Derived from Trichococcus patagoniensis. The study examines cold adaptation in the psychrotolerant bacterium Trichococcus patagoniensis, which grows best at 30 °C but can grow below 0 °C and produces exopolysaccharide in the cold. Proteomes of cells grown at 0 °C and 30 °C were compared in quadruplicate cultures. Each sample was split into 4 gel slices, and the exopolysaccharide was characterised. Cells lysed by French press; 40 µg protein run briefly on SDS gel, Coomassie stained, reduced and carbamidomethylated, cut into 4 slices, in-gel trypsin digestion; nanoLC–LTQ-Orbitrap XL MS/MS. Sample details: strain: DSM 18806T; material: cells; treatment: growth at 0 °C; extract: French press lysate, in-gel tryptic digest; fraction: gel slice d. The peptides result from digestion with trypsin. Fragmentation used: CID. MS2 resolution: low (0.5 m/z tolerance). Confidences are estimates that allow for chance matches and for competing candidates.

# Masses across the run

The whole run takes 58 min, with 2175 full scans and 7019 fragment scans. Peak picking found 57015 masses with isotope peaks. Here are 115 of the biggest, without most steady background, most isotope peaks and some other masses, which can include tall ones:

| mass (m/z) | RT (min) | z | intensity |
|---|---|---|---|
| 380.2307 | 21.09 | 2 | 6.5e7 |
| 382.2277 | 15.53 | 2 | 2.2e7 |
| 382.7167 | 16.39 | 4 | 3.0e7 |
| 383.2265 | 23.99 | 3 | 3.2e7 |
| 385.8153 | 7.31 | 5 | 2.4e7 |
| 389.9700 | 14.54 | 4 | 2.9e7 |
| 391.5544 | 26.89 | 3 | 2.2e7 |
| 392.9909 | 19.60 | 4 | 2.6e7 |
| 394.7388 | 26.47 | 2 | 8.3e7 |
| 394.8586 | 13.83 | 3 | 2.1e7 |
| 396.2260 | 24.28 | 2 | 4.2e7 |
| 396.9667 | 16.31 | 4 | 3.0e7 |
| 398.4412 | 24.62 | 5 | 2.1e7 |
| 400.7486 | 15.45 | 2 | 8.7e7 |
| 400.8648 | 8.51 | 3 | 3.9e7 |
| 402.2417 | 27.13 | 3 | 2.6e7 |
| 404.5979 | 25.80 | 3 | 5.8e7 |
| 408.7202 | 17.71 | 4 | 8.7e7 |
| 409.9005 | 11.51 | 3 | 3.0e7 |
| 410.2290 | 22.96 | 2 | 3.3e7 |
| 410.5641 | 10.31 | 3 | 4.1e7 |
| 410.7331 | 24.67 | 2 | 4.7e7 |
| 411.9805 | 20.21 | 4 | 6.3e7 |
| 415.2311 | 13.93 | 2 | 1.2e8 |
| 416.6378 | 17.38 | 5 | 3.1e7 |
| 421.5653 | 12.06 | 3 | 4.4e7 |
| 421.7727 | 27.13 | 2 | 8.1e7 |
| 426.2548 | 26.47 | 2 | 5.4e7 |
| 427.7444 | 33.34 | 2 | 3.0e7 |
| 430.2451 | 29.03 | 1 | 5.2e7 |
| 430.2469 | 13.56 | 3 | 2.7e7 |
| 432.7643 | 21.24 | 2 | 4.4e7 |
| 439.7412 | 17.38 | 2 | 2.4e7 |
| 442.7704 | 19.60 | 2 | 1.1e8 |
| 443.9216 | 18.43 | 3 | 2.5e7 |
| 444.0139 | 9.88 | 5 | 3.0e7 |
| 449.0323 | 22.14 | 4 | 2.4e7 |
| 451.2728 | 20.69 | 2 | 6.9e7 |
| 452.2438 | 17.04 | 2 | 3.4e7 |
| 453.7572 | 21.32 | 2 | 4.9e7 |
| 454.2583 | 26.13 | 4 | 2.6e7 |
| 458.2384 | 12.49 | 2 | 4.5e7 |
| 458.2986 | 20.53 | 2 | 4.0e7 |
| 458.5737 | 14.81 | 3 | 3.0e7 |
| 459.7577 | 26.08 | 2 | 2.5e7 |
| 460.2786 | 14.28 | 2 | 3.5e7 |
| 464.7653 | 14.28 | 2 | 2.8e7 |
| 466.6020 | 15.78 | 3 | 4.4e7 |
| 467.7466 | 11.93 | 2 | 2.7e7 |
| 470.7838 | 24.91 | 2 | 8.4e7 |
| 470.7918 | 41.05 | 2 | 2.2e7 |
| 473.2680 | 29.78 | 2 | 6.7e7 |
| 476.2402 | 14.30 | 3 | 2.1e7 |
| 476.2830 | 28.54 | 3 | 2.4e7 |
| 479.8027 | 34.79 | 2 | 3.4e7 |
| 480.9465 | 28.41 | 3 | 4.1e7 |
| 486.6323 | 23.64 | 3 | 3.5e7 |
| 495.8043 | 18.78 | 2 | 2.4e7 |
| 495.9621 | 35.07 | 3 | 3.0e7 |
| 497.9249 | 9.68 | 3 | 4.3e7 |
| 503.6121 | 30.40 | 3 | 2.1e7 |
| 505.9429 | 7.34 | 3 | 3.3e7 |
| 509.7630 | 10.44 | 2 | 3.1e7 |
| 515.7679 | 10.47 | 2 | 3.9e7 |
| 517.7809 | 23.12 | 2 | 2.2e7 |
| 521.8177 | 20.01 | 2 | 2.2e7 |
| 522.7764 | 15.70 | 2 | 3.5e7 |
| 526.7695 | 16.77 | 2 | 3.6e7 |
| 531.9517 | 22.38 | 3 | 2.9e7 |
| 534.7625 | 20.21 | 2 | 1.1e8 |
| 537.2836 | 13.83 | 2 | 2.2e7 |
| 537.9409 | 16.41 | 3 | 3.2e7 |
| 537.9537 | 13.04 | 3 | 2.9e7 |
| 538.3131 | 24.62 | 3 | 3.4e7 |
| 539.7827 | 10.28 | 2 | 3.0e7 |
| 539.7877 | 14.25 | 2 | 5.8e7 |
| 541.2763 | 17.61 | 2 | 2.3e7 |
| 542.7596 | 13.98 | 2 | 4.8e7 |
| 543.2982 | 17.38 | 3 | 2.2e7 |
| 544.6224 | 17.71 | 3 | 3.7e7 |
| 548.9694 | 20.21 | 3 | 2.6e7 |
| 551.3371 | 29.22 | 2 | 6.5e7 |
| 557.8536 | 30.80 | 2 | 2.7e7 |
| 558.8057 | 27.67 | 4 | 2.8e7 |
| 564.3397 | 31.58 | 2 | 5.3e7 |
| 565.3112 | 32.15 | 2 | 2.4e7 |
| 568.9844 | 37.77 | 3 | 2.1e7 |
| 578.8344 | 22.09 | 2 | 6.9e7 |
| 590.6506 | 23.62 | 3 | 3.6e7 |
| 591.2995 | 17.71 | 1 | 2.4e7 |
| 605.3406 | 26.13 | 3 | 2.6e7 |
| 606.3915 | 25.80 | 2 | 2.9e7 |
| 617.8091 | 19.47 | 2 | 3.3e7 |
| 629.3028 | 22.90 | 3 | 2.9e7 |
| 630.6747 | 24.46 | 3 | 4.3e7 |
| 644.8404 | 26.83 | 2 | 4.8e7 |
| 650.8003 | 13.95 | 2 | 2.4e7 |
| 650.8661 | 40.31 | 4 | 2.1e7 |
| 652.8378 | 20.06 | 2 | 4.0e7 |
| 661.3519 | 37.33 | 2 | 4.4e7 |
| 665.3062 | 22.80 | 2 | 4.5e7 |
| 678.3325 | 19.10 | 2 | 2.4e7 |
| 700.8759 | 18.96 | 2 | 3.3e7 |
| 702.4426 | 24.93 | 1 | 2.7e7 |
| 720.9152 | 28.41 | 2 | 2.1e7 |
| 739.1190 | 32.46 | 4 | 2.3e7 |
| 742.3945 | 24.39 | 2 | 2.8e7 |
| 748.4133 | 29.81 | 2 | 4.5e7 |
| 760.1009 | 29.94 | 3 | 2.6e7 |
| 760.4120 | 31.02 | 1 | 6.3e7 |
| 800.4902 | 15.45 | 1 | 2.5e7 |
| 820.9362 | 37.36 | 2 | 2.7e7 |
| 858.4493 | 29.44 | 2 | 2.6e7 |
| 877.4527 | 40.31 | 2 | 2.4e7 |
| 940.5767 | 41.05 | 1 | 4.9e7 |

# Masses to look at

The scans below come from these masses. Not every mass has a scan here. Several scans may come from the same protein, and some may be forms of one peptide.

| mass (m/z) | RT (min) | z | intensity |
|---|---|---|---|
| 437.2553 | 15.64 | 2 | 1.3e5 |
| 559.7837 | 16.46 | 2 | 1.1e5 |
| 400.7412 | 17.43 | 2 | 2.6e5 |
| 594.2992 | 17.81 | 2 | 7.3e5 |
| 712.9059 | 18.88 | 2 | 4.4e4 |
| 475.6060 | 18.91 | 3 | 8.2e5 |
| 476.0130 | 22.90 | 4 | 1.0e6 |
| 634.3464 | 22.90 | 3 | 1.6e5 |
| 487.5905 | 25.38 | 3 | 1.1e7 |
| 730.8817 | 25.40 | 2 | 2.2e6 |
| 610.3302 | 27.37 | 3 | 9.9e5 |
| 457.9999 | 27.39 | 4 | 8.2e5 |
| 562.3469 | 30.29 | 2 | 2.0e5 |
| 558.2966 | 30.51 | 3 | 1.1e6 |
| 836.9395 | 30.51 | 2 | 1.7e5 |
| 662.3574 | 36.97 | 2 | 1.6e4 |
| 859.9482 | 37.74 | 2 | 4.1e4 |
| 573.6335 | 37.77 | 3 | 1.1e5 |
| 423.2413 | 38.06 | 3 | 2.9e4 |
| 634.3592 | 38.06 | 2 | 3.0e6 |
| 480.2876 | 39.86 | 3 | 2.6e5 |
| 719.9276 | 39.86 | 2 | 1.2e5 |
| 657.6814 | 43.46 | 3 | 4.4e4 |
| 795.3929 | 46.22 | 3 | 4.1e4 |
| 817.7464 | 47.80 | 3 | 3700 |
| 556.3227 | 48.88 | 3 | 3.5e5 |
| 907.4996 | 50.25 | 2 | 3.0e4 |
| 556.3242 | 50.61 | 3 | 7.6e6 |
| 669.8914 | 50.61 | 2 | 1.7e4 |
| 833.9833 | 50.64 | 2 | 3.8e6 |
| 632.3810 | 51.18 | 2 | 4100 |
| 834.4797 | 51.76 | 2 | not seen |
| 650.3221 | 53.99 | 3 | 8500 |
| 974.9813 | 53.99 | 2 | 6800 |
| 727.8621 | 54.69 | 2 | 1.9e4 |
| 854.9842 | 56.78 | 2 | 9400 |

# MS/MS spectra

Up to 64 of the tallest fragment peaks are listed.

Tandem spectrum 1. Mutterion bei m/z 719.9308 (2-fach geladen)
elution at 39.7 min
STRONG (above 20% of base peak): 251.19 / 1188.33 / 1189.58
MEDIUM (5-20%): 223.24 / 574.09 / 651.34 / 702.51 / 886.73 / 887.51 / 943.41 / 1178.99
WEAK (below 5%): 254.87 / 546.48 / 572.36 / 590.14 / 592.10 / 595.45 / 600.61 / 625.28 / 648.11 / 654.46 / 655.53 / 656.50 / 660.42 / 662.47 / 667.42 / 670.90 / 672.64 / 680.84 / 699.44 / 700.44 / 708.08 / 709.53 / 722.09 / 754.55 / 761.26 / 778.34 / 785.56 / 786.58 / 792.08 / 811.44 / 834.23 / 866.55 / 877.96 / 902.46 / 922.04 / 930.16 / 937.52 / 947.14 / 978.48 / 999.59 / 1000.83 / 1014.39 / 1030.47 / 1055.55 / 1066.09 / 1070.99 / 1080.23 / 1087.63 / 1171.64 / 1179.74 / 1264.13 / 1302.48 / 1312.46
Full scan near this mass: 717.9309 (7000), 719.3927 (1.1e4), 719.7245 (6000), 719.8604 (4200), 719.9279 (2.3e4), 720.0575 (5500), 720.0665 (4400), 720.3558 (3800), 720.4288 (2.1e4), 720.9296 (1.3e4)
Candidate: HLPLLSLYQINK [secure, 99%]
Source protein: ATP-dependent 6-phosphofructokinase (pfkA, A0A2T5ILH8)
Matched peaks:
  778.34 y6+
  978.48 y8+ +LS
  1188.33 y10+ +PL
  651.34 y11++ +L
  251.19 b2+ +HL
  937.52 b8+
  761.26 y6-NH3+
  1171.64 y10-NH3+
  223.24 a2+

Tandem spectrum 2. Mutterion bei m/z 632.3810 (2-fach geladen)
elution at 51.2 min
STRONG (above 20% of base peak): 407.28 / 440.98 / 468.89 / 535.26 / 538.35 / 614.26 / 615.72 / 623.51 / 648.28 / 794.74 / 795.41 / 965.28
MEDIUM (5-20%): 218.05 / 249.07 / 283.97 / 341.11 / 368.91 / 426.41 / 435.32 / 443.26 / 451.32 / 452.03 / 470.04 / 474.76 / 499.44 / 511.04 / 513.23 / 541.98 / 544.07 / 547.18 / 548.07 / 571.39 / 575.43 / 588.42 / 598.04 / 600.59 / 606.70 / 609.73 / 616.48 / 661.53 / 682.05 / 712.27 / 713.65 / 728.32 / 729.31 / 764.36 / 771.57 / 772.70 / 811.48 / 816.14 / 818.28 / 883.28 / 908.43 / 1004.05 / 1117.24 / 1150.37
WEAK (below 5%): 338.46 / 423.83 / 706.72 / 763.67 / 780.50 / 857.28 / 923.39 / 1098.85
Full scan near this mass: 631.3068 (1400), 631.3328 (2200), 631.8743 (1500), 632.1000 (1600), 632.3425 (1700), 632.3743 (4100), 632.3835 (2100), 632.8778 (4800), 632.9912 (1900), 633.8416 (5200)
Candidate: IGQGIFLQFLK [secure, 99%]
Source protein: dUTP diphosphatase (C8U37_11174, A0A2T5IJL1)
Matched peaks:
  407.28 y3+ +FLK
  535.26 y4+ +Q
  648.28 y5+ +L
  795.41 y6+ +F
  908.43 y7+ +I
  965.28 y8+ +G
  547.18 y9++ +Q
  468.89 b5+
  857.28 b8+ +FLQ
  451.32 b5-H2O+
  452.03 b5-NH3+
  712.27 b7-NH3+
  623.51 precursor-H2O++
  470.04 b5+ M+1

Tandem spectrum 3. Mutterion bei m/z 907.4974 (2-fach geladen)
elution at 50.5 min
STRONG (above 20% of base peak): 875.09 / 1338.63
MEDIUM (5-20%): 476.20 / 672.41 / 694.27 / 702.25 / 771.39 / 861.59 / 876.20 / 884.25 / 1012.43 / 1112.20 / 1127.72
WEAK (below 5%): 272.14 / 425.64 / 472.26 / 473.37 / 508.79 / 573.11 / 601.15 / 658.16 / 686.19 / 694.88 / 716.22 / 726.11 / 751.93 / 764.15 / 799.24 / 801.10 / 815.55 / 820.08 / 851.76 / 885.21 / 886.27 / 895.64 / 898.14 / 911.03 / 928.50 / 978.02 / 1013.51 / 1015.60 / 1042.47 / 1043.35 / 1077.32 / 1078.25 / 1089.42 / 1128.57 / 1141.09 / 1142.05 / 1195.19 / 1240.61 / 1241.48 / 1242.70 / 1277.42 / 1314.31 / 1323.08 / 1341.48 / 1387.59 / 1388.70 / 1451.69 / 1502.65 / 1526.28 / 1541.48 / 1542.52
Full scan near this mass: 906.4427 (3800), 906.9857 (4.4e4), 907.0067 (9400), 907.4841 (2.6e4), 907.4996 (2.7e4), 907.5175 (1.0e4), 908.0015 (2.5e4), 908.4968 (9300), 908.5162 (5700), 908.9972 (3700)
Candidate: M(+15.99)SQLPLIEAITQGQLR [secure, 99%]
Source protein: Large ribosomal subunit protein bL19 (rplS, A0A2T5IAE0)
Matched peaks:
  601.15 y5+
  702.25 y6+ +T
  815.55 y7+ +I
  886.27 y8+ +A
  1241.48 y11+ +LIE
  1338.63 y12+ +P
  476.20 b4+
  686.19 b6+ +PL
  799.24 b7+ +I
  1112.20 b10+ +EAI
  1341.48 b12+ +TQ
  771.39 a7+

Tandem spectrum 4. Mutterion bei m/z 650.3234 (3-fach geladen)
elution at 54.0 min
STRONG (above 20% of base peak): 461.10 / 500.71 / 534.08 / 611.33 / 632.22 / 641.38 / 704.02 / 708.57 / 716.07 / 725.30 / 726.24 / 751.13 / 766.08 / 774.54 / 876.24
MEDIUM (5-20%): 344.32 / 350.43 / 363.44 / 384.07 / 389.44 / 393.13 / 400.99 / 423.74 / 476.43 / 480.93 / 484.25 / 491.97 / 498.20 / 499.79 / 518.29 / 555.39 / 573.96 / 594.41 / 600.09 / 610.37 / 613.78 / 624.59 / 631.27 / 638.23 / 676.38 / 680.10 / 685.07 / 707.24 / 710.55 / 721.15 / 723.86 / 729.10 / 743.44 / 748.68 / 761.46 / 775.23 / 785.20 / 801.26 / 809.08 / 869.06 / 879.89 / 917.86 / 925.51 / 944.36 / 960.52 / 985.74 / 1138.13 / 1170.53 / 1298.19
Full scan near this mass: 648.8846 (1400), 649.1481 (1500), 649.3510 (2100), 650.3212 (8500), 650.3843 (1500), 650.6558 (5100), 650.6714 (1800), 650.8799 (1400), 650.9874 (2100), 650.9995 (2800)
Candidate: GDEVVFNDIIDTLENQK [secure, 99%]
Source protein: ATP-dependent 6-phosphofructokinase (pfkA, A0A2T5ILH8)
Matched peaks:
  518.29 y4+
  631.27 y5+ +L
  960.52 y8+ +IDT
  480.93 y8++
  725.30 y12++
  775.23 y13++ +V
  400.99 b4+
  761.46 b7+ +VFN
  876.24 b8+ +D
  766.08 y13-H2O++
  743.44 b7-H2O+

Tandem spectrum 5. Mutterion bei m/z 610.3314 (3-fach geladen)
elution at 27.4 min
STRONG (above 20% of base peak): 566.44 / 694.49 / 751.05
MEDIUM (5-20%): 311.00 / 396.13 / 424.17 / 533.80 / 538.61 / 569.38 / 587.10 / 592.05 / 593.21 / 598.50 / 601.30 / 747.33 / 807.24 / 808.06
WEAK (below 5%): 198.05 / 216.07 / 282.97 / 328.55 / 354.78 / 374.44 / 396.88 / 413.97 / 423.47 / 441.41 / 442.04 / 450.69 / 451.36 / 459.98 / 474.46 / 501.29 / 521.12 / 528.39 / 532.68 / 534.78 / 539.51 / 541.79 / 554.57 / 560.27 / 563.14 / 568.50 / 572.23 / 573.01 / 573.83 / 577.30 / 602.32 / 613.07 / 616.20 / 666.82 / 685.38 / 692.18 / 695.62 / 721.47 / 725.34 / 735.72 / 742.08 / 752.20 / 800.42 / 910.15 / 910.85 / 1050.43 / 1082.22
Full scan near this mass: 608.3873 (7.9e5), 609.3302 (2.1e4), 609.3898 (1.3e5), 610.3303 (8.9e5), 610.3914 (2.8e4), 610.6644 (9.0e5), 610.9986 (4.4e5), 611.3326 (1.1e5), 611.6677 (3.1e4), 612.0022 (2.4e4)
Candidate: GGTILYSARYPEFAKR [secure, 99%]
Source protein: ATP-dependent 6-phosphofructokinase (pfkA, A0A2T5ILH8)
Matched peaks:
  521.12 y4+
  747.33 y6+ +PE
  533.80 y8++ +RY
  569.38 y9++ +A
  694.49 y11++ +YS
  751.05 y12++ +L
  807.24 y13++ +I
  216.07 b3+ +GGT
  442.04 b5+ +IL
  692.18 b7+ +YS
  541.79 b10++ +ARY
  566.44 y14-H2O+++
  198.05 b3-H2O+
  311.00 b4-H2O+
  424.17 b5-H2O+
  587.10 b6-H2O+

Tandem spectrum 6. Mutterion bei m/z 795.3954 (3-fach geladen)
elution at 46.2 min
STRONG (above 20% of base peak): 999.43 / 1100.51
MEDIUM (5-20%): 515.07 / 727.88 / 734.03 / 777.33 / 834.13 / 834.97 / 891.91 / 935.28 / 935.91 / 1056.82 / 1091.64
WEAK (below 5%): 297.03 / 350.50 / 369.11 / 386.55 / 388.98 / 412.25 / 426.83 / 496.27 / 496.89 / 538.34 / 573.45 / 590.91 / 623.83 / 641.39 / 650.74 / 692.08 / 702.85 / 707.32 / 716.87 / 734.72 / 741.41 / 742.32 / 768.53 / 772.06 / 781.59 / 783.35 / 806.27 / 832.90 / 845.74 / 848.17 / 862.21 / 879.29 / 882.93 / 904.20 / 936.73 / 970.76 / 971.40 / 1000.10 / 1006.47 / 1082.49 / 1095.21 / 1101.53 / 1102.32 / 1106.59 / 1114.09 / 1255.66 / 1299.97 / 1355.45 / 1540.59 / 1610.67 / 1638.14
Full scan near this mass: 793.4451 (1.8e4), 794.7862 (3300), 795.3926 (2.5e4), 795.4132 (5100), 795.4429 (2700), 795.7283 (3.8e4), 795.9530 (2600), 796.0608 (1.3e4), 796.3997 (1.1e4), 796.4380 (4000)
Candidate: AISDGASDGAALTFDEFIAEAGKK [secure, 99%]
Source protein: 5'-methylthioadenosine/S-adenosylhomocysteine nucleosidase (mtnN, A0A2T5IR48)
Matched peaks:
  1355.45 y12+
  734.72 y13++ +L
  834.13 y16++ +GAA
  891.91 y17++ +D
  935.91 y18++ +S
  970.76 y19++ +A
  999.43 y20++ +G
  1056.82 y21++ +D
  1100.51 y22++ +S
  734.03 y22+++

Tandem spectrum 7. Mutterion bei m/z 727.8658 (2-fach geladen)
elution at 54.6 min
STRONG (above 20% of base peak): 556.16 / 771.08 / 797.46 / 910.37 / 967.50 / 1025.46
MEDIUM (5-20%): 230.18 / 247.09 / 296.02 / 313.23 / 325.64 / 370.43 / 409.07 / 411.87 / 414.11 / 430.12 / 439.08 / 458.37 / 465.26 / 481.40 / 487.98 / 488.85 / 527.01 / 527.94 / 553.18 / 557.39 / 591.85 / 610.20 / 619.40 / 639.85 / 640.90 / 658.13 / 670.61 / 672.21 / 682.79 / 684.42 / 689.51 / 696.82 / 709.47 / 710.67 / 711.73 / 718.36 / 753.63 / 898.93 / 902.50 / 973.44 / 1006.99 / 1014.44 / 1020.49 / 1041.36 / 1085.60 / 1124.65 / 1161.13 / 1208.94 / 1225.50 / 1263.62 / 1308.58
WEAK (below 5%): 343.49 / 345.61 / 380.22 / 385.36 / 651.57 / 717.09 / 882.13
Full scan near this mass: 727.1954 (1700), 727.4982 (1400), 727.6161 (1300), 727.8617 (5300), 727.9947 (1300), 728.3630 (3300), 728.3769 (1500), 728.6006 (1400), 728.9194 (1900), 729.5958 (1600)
Candidate: NDTVDILQDFFK [secure, 99%]
Source protein: 5-bromo-4-chloroindolyl phosphate hydrolysis protein (C8U37_101132, A0A2T5IR59)
Matched peaks:
  556.16 y4+
  684.42 y5+ +Q
  797.46 y6+ +L
  910.37 y7+ +I
  1025.46 y8+ +D
  1124.65 y9+ +V
  1225.50 y10+ +T
  230.18 b2+ +ND
  430.12 b4+ +TV
  658.13 b6+ +DI
  771.08 b7+ +L
  1014.44 b9+ +QD
  1308.58 b11+ +FF
  527.01 b5-H2O+
  527.94 b5-NH3+

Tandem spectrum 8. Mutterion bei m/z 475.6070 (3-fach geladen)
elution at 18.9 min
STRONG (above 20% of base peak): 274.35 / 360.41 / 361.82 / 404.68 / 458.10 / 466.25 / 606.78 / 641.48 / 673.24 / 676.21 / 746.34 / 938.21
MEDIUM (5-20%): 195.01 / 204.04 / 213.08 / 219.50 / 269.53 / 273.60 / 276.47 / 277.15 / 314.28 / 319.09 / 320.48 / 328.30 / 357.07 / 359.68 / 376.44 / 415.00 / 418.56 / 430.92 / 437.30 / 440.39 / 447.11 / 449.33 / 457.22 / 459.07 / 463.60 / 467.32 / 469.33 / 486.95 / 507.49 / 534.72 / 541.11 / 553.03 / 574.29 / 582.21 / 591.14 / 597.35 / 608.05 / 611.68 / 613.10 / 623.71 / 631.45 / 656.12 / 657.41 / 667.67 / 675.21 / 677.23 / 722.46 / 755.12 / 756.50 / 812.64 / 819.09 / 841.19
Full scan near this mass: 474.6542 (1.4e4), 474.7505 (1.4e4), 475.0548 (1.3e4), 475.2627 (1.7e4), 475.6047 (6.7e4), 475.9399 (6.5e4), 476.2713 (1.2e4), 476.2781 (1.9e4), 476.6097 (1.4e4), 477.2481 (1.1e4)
Candidate: IVHHPQLQDLPK [probable, 90%]
Source protein: Probable endonuclease 4 (nfo, A0A2T5IKC3)
Matched peaks:
  606.78 y10++
  213.08 b2+ +IV
  534.72 b9++

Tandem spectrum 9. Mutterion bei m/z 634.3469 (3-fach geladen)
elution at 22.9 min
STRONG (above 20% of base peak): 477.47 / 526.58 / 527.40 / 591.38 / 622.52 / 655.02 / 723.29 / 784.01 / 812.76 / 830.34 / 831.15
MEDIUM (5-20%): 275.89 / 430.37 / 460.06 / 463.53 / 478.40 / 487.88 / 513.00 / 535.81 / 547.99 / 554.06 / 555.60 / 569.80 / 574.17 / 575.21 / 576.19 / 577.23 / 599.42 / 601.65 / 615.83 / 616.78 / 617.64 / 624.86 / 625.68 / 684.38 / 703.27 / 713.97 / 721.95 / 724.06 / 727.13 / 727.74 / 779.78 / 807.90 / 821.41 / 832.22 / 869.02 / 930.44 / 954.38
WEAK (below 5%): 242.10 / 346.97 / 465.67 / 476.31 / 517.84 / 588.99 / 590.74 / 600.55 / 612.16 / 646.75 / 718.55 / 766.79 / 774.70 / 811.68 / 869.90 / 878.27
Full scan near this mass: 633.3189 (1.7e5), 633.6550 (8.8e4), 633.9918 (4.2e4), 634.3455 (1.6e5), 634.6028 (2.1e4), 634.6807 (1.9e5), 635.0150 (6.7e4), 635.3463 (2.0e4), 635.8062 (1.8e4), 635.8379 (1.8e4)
Candidate: QITLHPGSHVGAGSEIGIK [secure, 99%]
Source protein: Probable endonuclease 4 (nfo, A0A2T5IKC3)
Matched peaks:
  430.37 y4+
  703.27 y7+ +GSE
  930.44 y10+ +VGA
  465.67 y10++
  655.02 y14++
  723.29 y15++ +H
  779.78 y16++ +L
  830.34 y17++ +T
  535.81 b10++
  477.47 b9-H2O++
  784.01 b16-H2O++
  869.02 b18-H2O++

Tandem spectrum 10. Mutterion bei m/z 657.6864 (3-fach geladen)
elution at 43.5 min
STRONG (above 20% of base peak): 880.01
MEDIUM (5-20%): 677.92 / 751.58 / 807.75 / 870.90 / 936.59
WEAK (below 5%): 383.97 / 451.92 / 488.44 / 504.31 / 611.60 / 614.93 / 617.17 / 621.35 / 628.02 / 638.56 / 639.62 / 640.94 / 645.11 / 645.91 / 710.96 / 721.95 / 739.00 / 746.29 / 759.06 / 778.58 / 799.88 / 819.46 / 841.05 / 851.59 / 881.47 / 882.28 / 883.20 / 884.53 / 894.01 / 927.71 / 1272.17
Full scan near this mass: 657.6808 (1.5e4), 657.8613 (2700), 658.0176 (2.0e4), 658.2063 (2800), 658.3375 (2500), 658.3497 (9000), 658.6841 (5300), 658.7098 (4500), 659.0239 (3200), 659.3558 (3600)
Candidate: VLGSIFGYNAVKM(+15.99)LEEGK [secure, 99%]
Source protein: ATP-dependent 6-phosphofructokinase (pfkA, A0A2T5ILH8)
Matched peaks:
  677.92 y12++
  751.58 y13++ +F
  807.75 y14++ +I
  851.59 y15++ +S
  880.01 y16++ +G
  936.59 y17++ +L
  884.53 b16++
  870.90 y16-H2O++

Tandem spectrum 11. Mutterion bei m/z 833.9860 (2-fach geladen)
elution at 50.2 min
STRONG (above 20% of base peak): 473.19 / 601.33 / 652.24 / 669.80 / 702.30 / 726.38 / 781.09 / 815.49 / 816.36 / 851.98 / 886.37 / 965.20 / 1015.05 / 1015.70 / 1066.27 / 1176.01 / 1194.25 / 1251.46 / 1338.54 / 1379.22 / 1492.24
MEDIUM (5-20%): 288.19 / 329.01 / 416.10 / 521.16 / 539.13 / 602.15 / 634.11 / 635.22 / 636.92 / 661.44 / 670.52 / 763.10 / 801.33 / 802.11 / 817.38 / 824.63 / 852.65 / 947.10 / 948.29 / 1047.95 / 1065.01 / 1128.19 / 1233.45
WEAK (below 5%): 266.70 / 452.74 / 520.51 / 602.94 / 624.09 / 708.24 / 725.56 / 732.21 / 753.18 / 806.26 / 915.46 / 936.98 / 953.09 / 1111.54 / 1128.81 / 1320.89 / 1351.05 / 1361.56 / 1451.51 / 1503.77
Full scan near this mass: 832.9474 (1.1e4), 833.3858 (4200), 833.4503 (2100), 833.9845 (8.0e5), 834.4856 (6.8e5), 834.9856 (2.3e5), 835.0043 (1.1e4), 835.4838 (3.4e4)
Against scan 3, the neutral mass is about 147.02 Da lighter. Shared peaks include scan 3's y5+, y6+, y7+, y8+ and y12+. Shifted by that mass: scan 3's b4+ to 329.01 (b3+ here), b6+ to 539.13 (b5+ here), b7+ to 652.24 (b6+ here), b10+ to 965.20 (b9+ here), b12+ to 1194.25 (b11+ here).
Candidate: SQLPLIEAITQGQLR [secure, 99%]
Source protein: Large ribosomal subunit protein bL19 (rplS, A0A2T5IAE0)
Matched peaks:
  288.19 y2+ +LR
  416.10 y3+ +Q
  473.19 y4+ +G
  601.33 y5+ +Q
  702.30 y6+ +T
  815.49 y7+ +I
  886.37 y8+ +A
  1015.70 y9+ +E
  1128.19 y10+ +I
  1338.54 y12+ +PL
  669.80 y12++
  1451.51 y13+ +L
  726.38 y13++
  329.01 b3+ +SQL
  539.13 b5+ +PL
  652.24 b6+ +I
  781.09 b7+ +E
  851.98 b8+ +A
  965.20 b9+ +I
  1066.27 b10+ +T
  1194.25 b11+ +Q
  1251.46 b12+ +G
  1111.54 y10-NH3+
  521.16 b5-H2O+
  634.11 b6-H2O+
  763.10 b7-H2O+
  1233.45 b12-H2O+
  1361.56 b13-H2O+
  624.09 a6+
  753.18 a7+
  824.63 precursor-H2O++
  602.15 y5+ M+1
  816.36 y7+ M+1

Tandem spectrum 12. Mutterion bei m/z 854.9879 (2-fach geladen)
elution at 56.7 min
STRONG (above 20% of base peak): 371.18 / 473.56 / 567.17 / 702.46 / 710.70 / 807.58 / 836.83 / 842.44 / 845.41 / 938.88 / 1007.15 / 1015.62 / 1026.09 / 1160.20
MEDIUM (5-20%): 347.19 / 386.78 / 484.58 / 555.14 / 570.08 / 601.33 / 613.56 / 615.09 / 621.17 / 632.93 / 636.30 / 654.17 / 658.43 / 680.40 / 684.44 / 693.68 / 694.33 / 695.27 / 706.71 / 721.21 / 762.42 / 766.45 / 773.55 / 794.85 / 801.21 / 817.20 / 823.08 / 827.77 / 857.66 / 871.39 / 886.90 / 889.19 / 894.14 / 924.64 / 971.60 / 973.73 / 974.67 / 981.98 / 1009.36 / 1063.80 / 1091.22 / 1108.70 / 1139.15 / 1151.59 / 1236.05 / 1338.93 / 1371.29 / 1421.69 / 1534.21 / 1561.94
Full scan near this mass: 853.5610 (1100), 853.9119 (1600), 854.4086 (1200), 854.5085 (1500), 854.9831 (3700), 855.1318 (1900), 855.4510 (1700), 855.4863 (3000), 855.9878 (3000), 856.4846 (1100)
Relative to scan 11, this peptide measures about 42.00 Da heavier. Shared peaks include that scan's y5+, y6+, y9+ and y12+. Moved by the same mass: scan 11's b3+ to 371.18, b6+ to 694.33, b10+ to 1108.70.
Candidate: (+42.01)-SQLPLIEAITQGQLR [secure, 99%]
Source protein: Large ribosomal subunit protein bL19 (rplS, A0A2T5IAE0)
Matched peaks:
  601.33 y5+
  702.46 y6+ +T
  1015.62 y9+ +EAI
  1338.93 y12+ +PLI
  371.18 b3+ +(+42.01)-SQL
  694.33 b6+ +PLI
  1108.70 b10+
  1421.69 b13+ +QGQ
  684.44 y6-H2O+
  1561.94 y14-H2O+

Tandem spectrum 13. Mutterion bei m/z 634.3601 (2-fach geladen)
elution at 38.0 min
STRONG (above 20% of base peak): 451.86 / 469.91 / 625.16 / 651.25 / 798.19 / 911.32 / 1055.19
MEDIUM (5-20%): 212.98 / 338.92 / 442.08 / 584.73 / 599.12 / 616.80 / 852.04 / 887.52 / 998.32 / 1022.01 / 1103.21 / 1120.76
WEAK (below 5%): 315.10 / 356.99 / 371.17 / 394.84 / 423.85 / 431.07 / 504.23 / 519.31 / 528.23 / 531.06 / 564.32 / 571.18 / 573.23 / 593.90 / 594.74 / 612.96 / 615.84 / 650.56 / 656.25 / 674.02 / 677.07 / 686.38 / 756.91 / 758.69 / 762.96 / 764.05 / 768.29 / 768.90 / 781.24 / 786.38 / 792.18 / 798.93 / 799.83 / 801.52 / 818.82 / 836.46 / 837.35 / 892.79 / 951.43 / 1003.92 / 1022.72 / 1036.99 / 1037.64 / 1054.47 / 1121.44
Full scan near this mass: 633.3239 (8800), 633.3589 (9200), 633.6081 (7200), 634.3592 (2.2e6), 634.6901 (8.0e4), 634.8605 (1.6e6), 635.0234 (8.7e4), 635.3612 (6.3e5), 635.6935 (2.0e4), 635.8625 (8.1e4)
Candidate: VLGSIFGYNAVK [secure, 99%]
Source protein: ATP-dependent 6-phosphofructokinase (pfkA, A0A2T5ILH8)
Matched peaks:
  431.07 y4+
  651.25 y6+ +GY
  798.19 y7+ +F
  911.32 y8+ +I
  998.32 y9+ +S
  1055.19 y10+ +G
  528.23 y10++
  584.73 y11++ +L
  212.98 b2+ +VL
  356.99 b4+ +GS
  469.91 b5+ +I
  837.35 b8+ +FGY
  1121.44 b11+ +NAV
  599.12 b6-H2O+
  656.25 b7-H2O+
  442.08 a5+
  625.16 precursor-H2O++

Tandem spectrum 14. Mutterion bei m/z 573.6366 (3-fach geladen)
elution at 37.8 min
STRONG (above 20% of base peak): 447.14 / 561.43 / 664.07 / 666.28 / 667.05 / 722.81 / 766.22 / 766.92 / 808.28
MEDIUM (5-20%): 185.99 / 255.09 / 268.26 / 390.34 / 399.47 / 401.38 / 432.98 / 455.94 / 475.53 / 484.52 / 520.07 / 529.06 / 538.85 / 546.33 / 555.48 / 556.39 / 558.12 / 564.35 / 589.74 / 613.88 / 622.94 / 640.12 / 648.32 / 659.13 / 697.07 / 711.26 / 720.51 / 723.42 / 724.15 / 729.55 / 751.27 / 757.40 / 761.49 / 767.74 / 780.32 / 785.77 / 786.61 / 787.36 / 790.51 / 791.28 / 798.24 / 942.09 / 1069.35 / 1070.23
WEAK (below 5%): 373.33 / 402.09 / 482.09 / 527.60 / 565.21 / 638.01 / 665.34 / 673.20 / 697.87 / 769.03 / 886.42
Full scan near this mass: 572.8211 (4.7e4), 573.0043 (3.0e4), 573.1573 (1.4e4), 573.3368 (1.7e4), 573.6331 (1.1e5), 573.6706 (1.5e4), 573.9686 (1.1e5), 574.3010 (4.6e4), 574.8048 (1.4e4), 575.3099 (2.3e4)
Candidate: HANIGFGTIGFETLNK [secure, 99%]
Source protein: Probable endonuclease 4 (nfo, A0A2T5IKC3)
Matched peaks:
  751.27 y6+
  808.28 y7+ +G
  798.24 b8+
  558.12 b11++ +IGF
  622.94 b12++ +E
  780.32 b8-H2O+
  447.14 b9-H2O++

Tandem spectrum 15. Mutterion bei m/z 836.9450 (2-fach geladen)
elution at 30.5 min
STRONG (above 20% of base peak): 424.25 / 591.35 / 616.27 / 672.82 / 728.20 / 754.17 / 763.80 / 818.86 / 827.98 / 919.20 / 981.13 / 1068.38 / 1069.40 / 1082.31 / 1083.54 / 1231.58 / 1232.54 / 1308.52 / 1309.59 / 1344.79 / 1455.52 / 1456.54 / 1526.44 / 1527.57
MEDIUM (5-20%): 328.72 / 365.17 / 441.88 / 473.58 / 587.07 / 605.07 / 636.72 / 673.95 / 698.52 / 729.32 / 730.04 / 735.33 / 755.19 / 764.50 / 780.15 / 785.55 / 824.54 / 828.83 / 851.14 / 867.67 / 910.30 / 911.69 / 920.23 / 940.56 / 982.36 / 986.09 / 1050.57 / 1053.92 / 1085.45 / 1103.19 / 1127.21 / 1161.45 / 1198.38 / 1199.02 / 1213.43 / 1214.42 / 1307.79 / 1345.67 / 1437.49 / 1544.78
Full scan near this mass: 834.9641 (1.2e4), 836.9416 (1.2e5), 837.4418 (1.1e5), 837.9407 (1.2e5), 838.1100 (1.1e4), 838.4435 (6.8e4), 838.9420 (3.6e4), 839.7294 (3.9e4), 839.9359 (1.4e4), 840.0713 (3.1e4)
Against scan 5, the neutral mass is about 156.10 Da lighter. Shared peaks include scan 5's b5+. Shifted by that mass, divided by the ion's charge: that scan's y4+ to 365.17 (y3+ here), y6+ to 591.35 (y5+ here), y11++ to 616.27 (y10++ here), y12++ to 672.82 (y11++ here).
Candidate: GGTILYSARYPEFAK [secure, 99%]
Source protein: ATP-dependent 6-phosphofructokinase (pfkA, A0A2T5ILH8)
Matched peaks:
  365.17 y3+ +FAK
  591.35 y5+ +PE
  754.17 y6+ +Y
  910.30 y7+ +R
  981.13 y8+ +A
  1068.38 y9+ +S
  1231.58 y10+ +Y
  616.27 y10++
  1344.79 y11+ +L
  672.82 y11++
  441.88 b5+
  605.07 b6+ +Y
  919.20 b9+ +SAR
  1082.31 b10+ +Y
  1308.52 b12+ +PE
  1455.52 b13+ +F
  728.20 b13++
  1526.44 b14+ +A
  763.80 b14++
  1213.43 y10-H2O+
  424.25 b5-H2O+
  587.07 b6-H2O+
  1161.45 b11-H2O+
  1437.49 b13-H2O+
  735.33 a8+
  827.98 precursor-H2O++
  920.23 b9+ M+1
  1069.40 y9+ M+1
  1214.42 y10-H2O+ M+1
  1232.54 y10+ M+1
  1309.59 b12+ M+1
  1345.67 y11+ M+1
  1456.54 b13+ M+1
  1527.57 b14+ M+1

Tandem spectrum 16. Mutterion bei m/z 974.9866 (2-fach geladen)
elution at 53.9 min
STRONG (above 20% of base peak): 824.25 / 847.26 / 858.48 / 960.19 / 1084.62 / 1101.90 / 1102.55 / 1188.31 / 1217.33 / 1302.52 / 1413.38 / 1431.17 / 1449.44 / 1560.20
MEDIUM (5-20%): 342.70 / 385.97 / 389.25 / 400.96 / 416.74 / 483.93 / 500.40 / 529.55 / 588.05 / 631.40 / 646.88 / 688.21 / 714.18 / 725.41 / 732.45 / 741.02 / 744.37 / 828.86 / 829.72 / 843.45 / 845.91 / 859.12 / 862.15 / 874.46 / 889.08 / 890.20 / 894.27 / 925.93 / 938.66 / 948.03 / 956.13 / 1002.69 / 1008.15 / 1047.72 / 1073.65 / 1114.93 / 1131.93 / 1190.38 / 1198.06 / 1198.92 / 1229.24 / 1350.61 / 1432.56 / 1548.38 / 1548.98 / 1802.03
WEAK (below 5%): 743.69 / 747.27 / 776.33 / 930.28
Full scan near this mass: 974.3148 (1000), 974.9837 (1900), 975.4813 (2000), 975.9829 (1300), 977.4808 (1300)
The same neutral mass as scan 4, in a different charge state and at about the same time. Shared peaks include scan 4's b4+, y5+, y8+ and y12++.
Candidate: GDEVVFNDIIDTLENQK [secure, 99%]
Source protein: ATP-dependent 6-phosphofructokinase (pfkA, A0A2T5ILH8)
Matched peaks:
  389.25 y3+ +NQK
  631.40 y5+ +LE
  732.45 y6+ +T
  847.26 y7+ +D
  960.19 y8+ +I
  1073.65 y9+ +I
  1188.31 y10+ +D
  1302.52 y11+ +N
  1449.44 y12+ +F
  725.41 y12++
  824.25 y14++ +VV
  889.08 y15++ +E
  400.96 b4+
  646.88 b6+ +VF
  1102.55 b10+
  1217.33 b11+ +D
  714.18 y6-H2O+
  1432.56 y12-NH3+
  744.37 b7-NH3+
  859.12 b8-NH3+

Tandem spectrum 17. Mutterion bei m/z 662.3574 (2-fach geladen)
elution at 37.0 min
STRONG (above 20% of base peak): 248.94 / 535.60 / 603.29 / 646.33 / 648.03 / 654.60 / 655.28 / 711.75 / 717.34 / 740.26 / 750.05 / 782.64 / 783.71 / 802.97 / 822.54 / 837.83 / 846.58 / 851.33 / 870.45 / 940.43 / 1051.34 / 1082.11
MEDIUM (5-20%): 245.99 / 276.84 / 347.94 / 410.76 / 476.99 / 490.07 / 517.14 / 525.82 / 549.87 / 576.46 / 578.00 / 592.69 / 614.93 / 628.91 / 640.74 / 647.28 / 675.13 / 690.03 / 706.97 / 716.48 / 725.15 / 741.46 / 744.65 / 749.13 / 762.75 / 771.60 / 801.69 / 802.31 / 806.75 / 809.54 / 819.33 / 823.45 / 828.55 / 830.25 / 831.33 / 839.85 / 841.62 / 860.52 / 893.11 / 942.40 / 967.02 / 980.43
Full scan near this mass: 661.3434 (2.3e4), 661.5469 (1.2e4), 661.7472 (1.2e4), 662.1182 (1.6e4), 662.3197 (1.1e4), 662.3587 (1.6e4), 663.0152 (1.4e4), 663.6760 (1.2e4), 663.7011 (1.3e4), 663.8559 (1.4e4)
Candidate: not identified

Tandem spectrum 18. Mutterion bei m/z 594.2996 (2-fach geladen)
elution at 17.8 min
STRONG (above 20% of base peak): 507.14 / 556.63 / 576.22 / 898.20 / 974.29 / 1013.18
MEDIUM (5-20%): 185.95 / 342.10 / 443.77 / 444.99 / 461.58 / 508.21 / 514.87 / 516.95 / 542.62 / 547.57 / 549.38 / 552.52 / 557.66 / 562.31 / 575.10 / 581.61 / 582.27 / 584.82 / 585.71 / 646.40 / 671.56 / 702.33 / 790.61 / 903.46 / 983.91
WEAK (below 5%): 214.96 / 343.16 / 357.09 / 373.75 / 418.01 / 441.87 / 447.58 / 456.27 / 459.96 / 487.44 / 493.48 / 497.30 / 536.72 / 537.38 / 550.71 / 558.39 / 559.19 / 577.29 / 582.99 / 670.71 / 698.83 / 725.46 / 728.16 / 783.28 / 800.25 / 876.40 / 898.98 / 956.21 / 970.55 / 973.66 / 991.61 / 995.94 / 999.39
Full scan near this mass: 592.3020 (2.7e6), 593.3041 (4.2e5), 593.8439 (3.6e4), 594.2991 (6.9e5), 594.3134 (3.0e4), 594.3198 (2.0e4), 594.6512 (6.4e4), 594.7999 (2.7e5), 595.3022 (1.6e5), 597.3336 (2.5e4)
Candidate: NVAKEEGGIDVG [secure, 99%]
Source protein: Energy-coupling factor transporter ATP-binding protein EcfA2 (C8U37_1142, A0A2T5IHF2)
Matched peaks:
  459.96 y5+
  516.95 y6+ +G
  903.46 y9+ +KEE
  974.29 y10+ +A
  728.16 b7+
  898.20 b9+ +GI
  1013.18 b10+ +D
  507.14 b10++
  556.63 b11++ +V
  956.21 y10-H2O+
  185.95 a2+

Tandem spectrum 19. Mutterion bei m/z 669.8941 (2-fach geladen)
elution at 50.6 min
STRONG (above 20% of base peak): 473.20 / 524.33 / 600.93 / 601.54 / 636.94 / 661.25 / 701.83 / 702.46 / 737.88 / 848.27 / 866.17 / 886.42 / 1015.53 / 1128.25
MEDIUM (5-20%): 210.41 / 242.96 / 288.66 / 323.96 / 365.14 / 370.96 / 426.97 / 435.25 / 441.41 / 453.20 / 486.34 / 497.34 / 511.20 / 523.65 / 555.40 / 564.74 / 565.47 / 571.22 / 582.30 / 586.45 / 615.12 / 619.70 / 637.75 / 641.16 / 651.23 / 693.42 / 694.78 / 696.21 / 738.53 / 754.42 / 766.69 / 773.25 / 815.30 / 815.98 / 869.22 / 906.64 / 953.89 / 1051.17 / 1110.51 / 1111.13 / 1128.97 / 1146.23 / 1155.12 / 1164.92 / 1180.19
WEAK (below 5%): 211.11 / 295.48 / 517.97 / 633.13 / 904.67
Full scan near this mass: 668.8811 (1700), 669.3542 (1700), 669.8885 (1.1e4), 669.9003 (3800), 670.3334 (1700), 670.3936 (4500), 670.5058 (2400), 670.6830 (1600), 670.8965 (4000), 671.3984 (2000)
Compared with scan 11, this peptide measures about 328.18 Da lighter. The two peak together, so the shorter may have broken off the longer in the ion source. Shared peaks include scan 11's y4+, y5+, y6+, y7+, y8+, y9+ and y10+. Shifted by that mass: scan 11's b5+ to 211.11 (b2+ here), b6+ to 323.96 (b3+ here), b7+ to 453.20 (b4+ here), b10+ to 738.53 (b7+ here), b11+ to 866.17 (b8+ here).
Candidate: PLIEAITQGQLR [secure, 99%]
Source protein: Large ribosomal subunit protein bL19 (rplS, A0A2T5IAE0)
Matched peaks:
  473.20 y4+
  601.54 y5+ +Q
  702.46 y6+ +T
  815.30 y7+ +I
  886.42 y8+ +A
  1015.53 y9+ +E
  1128.25 y10+ +I
  564.74 y10++
  211.11 b2+ +PL
  323.96 b3+ +I
  453.20 b4+ +E
  524.33 b5+ +A
  738.53 b7+ +IT
  866.17 b8+ +Q
  1110.51 y10-H2O+
  435.25 b4-H2O+
  848.27 b8-H2O+

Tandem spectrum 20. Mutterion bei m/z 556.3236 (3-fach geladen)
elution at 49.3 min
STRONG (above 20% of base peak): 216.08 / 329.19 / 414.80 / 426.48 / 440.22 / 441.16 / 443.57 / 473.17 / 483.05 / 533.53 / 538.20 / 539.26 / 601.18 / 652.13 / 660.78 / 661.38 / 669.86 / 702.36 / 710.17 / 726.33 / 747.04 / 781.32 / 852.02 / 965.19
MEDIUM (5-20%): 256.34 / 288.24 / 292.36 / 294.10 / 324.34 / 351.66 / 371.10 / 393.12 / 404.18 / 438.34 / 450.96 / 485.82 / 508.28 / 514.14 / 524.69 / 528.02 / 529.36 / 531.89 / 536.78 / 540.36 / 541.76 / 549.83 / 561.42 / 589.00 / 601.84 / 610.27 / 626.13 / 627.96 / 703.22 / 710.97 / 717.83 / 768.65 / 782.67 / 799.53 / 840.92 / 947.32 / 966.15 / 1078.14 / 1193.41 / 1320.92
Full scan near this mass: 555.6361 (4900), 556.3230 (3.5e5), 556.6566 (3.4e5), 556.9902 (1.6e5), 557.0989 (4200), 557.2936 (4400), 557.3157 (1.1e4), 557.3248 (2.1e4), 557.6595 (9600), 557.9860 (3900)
The same neutral mass as scan 11, in a different charge state. Recurring here: scan 11's b6+, b7+, y2+, y4+, y5+, y6+, y12++ and y13++.
Candidate: SQLPLIEAITQGQLR [secure, 99%]
Source protein: Large ribosomal subunit protein bL19 (rplS, A0A2T5IAE0)
Matched peaks:
  288.24 y2+ +LR
  473.17 y4+ +GQ
  601.18 y5+ +Q
  702.36 y6+ +T
  351.66 y6++
  443.57 y8++ +AI
  508.28 y9++ +E
  669.86 y12++ +PLI
  726.33 y13++ +L
  216.08 b2+ +SQ
  329.19 b3+ +L
  652.13 b6+ +PLI
  781.32 b7+ +E
  426.48 b8++ +A
  483.05 b9++ +I
  533.53 b10++ +T
  626.13 b12++ +QG
  747.04 b14++ +QL
  524.69 b10-H2O++
  589.00 b11-H2O++
  703.22 y6+ M+1

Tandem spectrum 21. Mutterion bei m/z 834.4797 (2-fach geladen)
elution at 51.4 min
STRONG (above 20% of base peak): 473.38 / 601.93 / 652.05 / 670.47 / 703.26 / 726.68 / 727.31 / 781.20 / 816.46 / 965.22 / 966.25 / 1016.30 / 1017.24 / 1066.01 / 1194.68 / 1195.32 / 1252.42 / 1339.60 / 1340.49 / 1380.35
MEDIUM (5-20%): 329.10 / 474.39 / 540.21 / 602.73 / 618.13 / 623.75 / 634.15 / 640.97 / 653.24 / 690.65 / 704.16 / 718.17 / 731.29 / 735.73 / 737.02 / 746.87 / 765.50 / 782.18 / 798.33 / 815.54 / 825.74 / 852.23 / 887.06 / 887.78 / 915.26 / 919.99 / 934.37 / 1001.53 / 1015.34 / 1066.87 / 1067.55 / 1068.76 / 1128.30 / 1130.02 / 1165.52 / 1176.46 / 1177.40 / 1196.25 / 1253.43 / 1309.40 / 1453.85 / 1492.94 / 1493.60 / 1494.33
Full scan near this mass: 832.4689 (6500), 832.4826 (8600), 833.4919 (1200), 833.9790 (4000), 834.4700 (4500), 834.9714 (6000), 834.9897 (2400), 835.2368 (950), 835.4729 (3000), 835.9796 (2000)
Against scan 11, this peptide measures about 0.99 Da heavier. Shared peaks include that scan's b3+, b6+, b7+, b8+, b9+ and b11+.
Candidate: SQLPLIEAITQGQ(+0.98)LR [favoured, 75%] / SQLPLIEAITQ(+0.98)GQLR [outside chance, 20%]
Source protein: Large ribosomal subunit protein bL19 (rplS, A0A2T5IAE0)
Matched peaks (top candidate):
  601.93 y5+
  703.26 y6+ +T
  816.46 y7+ +I
  887.06 y8+ +A
  1016.30 y9+ +E
  1339.60 y12+ +PLI
  670.47 y12++
  727.31 y13++ +L
  329.10 b3+ +SQL
  652.05 b6+ +PLI
  781.20 b7+ +E
  852.23 b8+ +A
  965.22 b9+ +I
  1194.68 b11+ +TQ
  1380.35 b13+ +GQ(+0.98)
  1493.60 b14+ +L
  798.33 y7-H2O+
  634.15 b6-H2O+
  1176.46 b11-H2O+
  653.24 b6+ M+1
  704.16 y6+ M+1
  782.18 b7+ M+1
  966.25 b9+ M+1
  1017.24 y9+ M+1
  1340.49 y12+ M+1

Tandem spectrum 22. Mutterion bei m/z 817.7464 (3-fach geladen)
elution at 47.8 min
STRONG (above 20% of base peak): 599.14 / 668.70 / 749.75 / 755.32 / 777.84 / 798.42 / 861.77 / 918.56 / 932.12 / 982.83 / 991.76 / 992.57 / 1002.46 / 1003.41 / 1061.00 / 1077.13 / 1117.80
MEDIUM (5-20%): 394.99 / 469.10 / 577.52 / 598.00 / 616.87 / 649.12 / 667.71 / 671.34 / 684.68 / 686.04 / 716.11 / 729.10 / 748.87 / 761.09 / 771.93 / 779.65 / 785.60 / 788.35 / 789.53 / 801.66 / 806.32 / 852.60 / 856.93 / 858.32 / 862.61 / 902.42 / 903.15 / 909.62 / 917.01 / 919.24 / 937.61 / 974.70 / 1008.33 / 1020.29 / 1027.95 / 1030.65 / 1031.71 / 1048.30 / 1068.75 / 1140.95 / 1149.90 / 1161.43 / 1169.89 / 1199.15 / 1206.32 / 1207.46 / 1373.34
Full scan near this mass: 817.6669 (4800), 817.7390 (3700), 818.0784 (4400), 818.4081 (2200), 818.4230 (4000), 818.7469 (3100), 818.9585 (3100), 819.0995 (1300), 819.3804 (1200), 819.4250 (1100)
Candidate: IGQGIFLQFLKADQDEAEGSER [secure, 99%]
Source protein: dUTP diphosphatase (C8U37_11174, A0A2T5IJL1)
Matched peaks:
  577.52 y5+
  918.56 y16++
  991.76 y17++ +F
  1077.13 y19++ +GI
  1169.89 y21++ +GQ
  1117.80 b10+
  1002.46 y9-H2O+ or b18++

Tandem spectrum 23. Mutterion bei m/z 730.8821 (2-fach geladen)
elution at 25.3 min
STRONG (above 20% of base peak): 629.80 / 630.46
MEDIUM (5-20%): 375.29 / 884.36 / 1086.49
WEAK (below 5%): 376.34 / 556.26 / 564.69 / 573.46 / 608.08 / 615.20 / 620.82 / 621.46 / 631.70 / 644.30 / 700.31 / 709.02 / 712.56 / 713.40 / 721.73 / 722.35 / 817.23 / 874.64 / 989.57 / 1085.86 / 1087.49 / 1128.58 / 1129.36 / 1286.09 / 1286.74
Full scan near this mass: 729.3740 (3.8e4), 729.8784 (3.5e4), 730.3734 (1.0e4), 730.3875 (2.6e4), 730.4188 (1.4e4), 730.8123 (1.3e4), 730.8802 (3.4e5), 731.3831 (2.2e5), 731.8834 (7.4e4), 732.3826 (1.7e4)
Candidate: SDIPTFRPGDTVR [probable, 90%]
Source protein: Large ribosomal subunit protein bL19 (rplS, A0A2T5IAE0)
Matched peaks:
  375.29 y3+ +TVR
  644.30 y6+ +PGD
  573.46 y10++
  629.80 y11++ +I
  1086.49 b10+
  620.82 y11-H2O++
  721.73 precursor-H2O++
  376.34 y3+ M+1
  1087.49 b10+ M+1

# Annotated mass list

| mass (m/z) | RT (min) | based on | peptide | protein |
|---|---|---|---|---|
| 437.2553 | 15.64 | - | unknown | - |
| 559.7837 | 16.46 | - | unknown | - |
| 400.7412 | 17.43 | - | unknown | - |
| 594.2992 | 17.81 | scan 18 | NVAKEEGGIDVG | Energy-coupling factor transporter ATP-binding protein EcfA2 (A0A2T5IHF2) |
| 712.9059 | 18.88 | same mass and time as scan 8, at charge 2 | IVHHPQLQDLPK | nfo |
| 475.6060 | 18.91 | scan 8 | IVHHPQLQDLPK | nfo |
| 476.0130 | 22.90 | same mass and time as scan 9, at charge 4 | QITLHPGSHVGAGSEIGIK | nfo |
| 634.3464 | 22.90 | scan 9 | QITLHPGSHVGAGSEIGIK | nfo |
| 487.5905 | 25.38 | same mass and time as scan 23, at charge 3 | SDIPTFRPGDTVR | rplS |
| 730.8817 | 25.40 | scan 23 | SDIPTFRPGDTVR | rplS |
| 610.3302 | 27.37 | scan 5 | GGTILYSARYPEFAKR | pfkA |
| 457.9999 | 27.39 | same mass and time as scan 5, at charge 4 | GGTILYSARYPEFAKR | pfkA |
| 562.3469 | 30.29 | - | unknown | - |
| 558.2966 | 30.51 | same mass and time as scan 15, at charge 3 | GGTILYSARYPEFAK | pfkA |
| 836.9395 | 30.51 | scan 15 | GGTILYSARYPEFAK | pfkA |
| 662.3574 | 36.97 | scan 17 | unknown | - |
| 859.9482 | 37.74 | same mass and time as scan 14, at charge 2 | HANIGFGTIGFETLNK | nfo |
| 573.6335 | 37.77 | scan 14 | HANIGFGTIGFETLNK | nfo |
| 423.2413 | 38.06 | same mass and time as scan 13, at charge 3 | VLGSIFGYNAVK | pfkA |
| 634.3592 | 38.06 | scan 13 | VLGSIFGYNAVK | pfkA |
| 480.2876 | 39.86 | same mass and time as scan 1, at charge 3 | HLPLLSLYQINK | pfkA |
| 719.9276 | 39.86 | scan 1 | HLPLLSLYQINK | pfkA |
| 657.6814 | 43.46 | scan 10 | VLGSIFGYNAVKM(+15.99)LEEGK | pfkA |
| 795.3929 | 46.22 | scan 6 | AISDGASDGAALTFDEFIAEAGKK | mtnN |
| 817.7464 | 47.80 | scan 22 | IGQGIFLQFLKADQDEAEGSER | dUTP diphosphatase (A0A2T5IJL1) |
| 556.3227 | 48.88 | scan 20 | SQLPLIEAITQGQLR | rplS |
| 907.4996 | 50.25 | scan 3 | M(+15.99)SQLPLIEAITQGQLR | rplS |
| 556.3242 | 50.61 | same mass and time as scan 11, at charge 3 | SQLPLIEAITQGQLR | rplS |
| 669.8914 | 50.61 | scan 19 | PLIEAITQGQLR | rplS |
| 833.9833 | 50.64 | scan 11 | SQLPLIEAITQGQLR | rplS |
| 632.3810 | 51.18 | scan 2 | IGQGIFLQFLK | dUTP diphosphatase (A0A2T5IJL1) |
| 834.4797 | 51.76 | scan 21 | SQLPLIEAITQGQ(+0.98)LR (site uncertain) | rplS |
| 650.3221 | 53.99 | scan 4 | GDEVVFNDIIDTLENQK | pfkA |
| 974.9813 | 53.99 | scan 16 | GDEVVFNDIIDTLENQK | pfkA |
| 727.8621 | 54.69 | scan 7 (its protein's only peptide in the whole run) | NDTVDILQDFFK | 5-bromo-4-chloroindolyl phosphate hydrolysis protein (A0A2T5IR59) (rests on one peptide) |
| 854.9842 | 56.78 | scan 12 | (+42.01)-SQLPLIEAITQGQLR | rplS |

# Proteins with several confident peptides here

- Scans 1, 4, 5, 10, 13, 15 and 16: 6 peptides of ATP-dependent 6-phosphofructokinase (pfkA, A0A2T5ILH8). These scans cover residues 64-79, 262-279 and 288-316 of its 320 residues.
- Scans 2 and 22: 2 peptides of dUTP diphosphatase (C8U37_11174, A0A2T5IJL1). These scans cover residues 152-173 of its 183 residues.
- Scans 3, 11, 12, 19, 20, 21 and 23: 4 peptides of Large ribosomal subunit protein bL19 (rplS, A0A2T5IAE0). These scans cover residues 1-29 of its 117 residues.
- Scans 8, 9 and 14: 3 peptides of Probable endonuclease 4 (nfo, A0A2T5IKC3). These scans cover residues 97-115 and 220-247 of its 288 residues.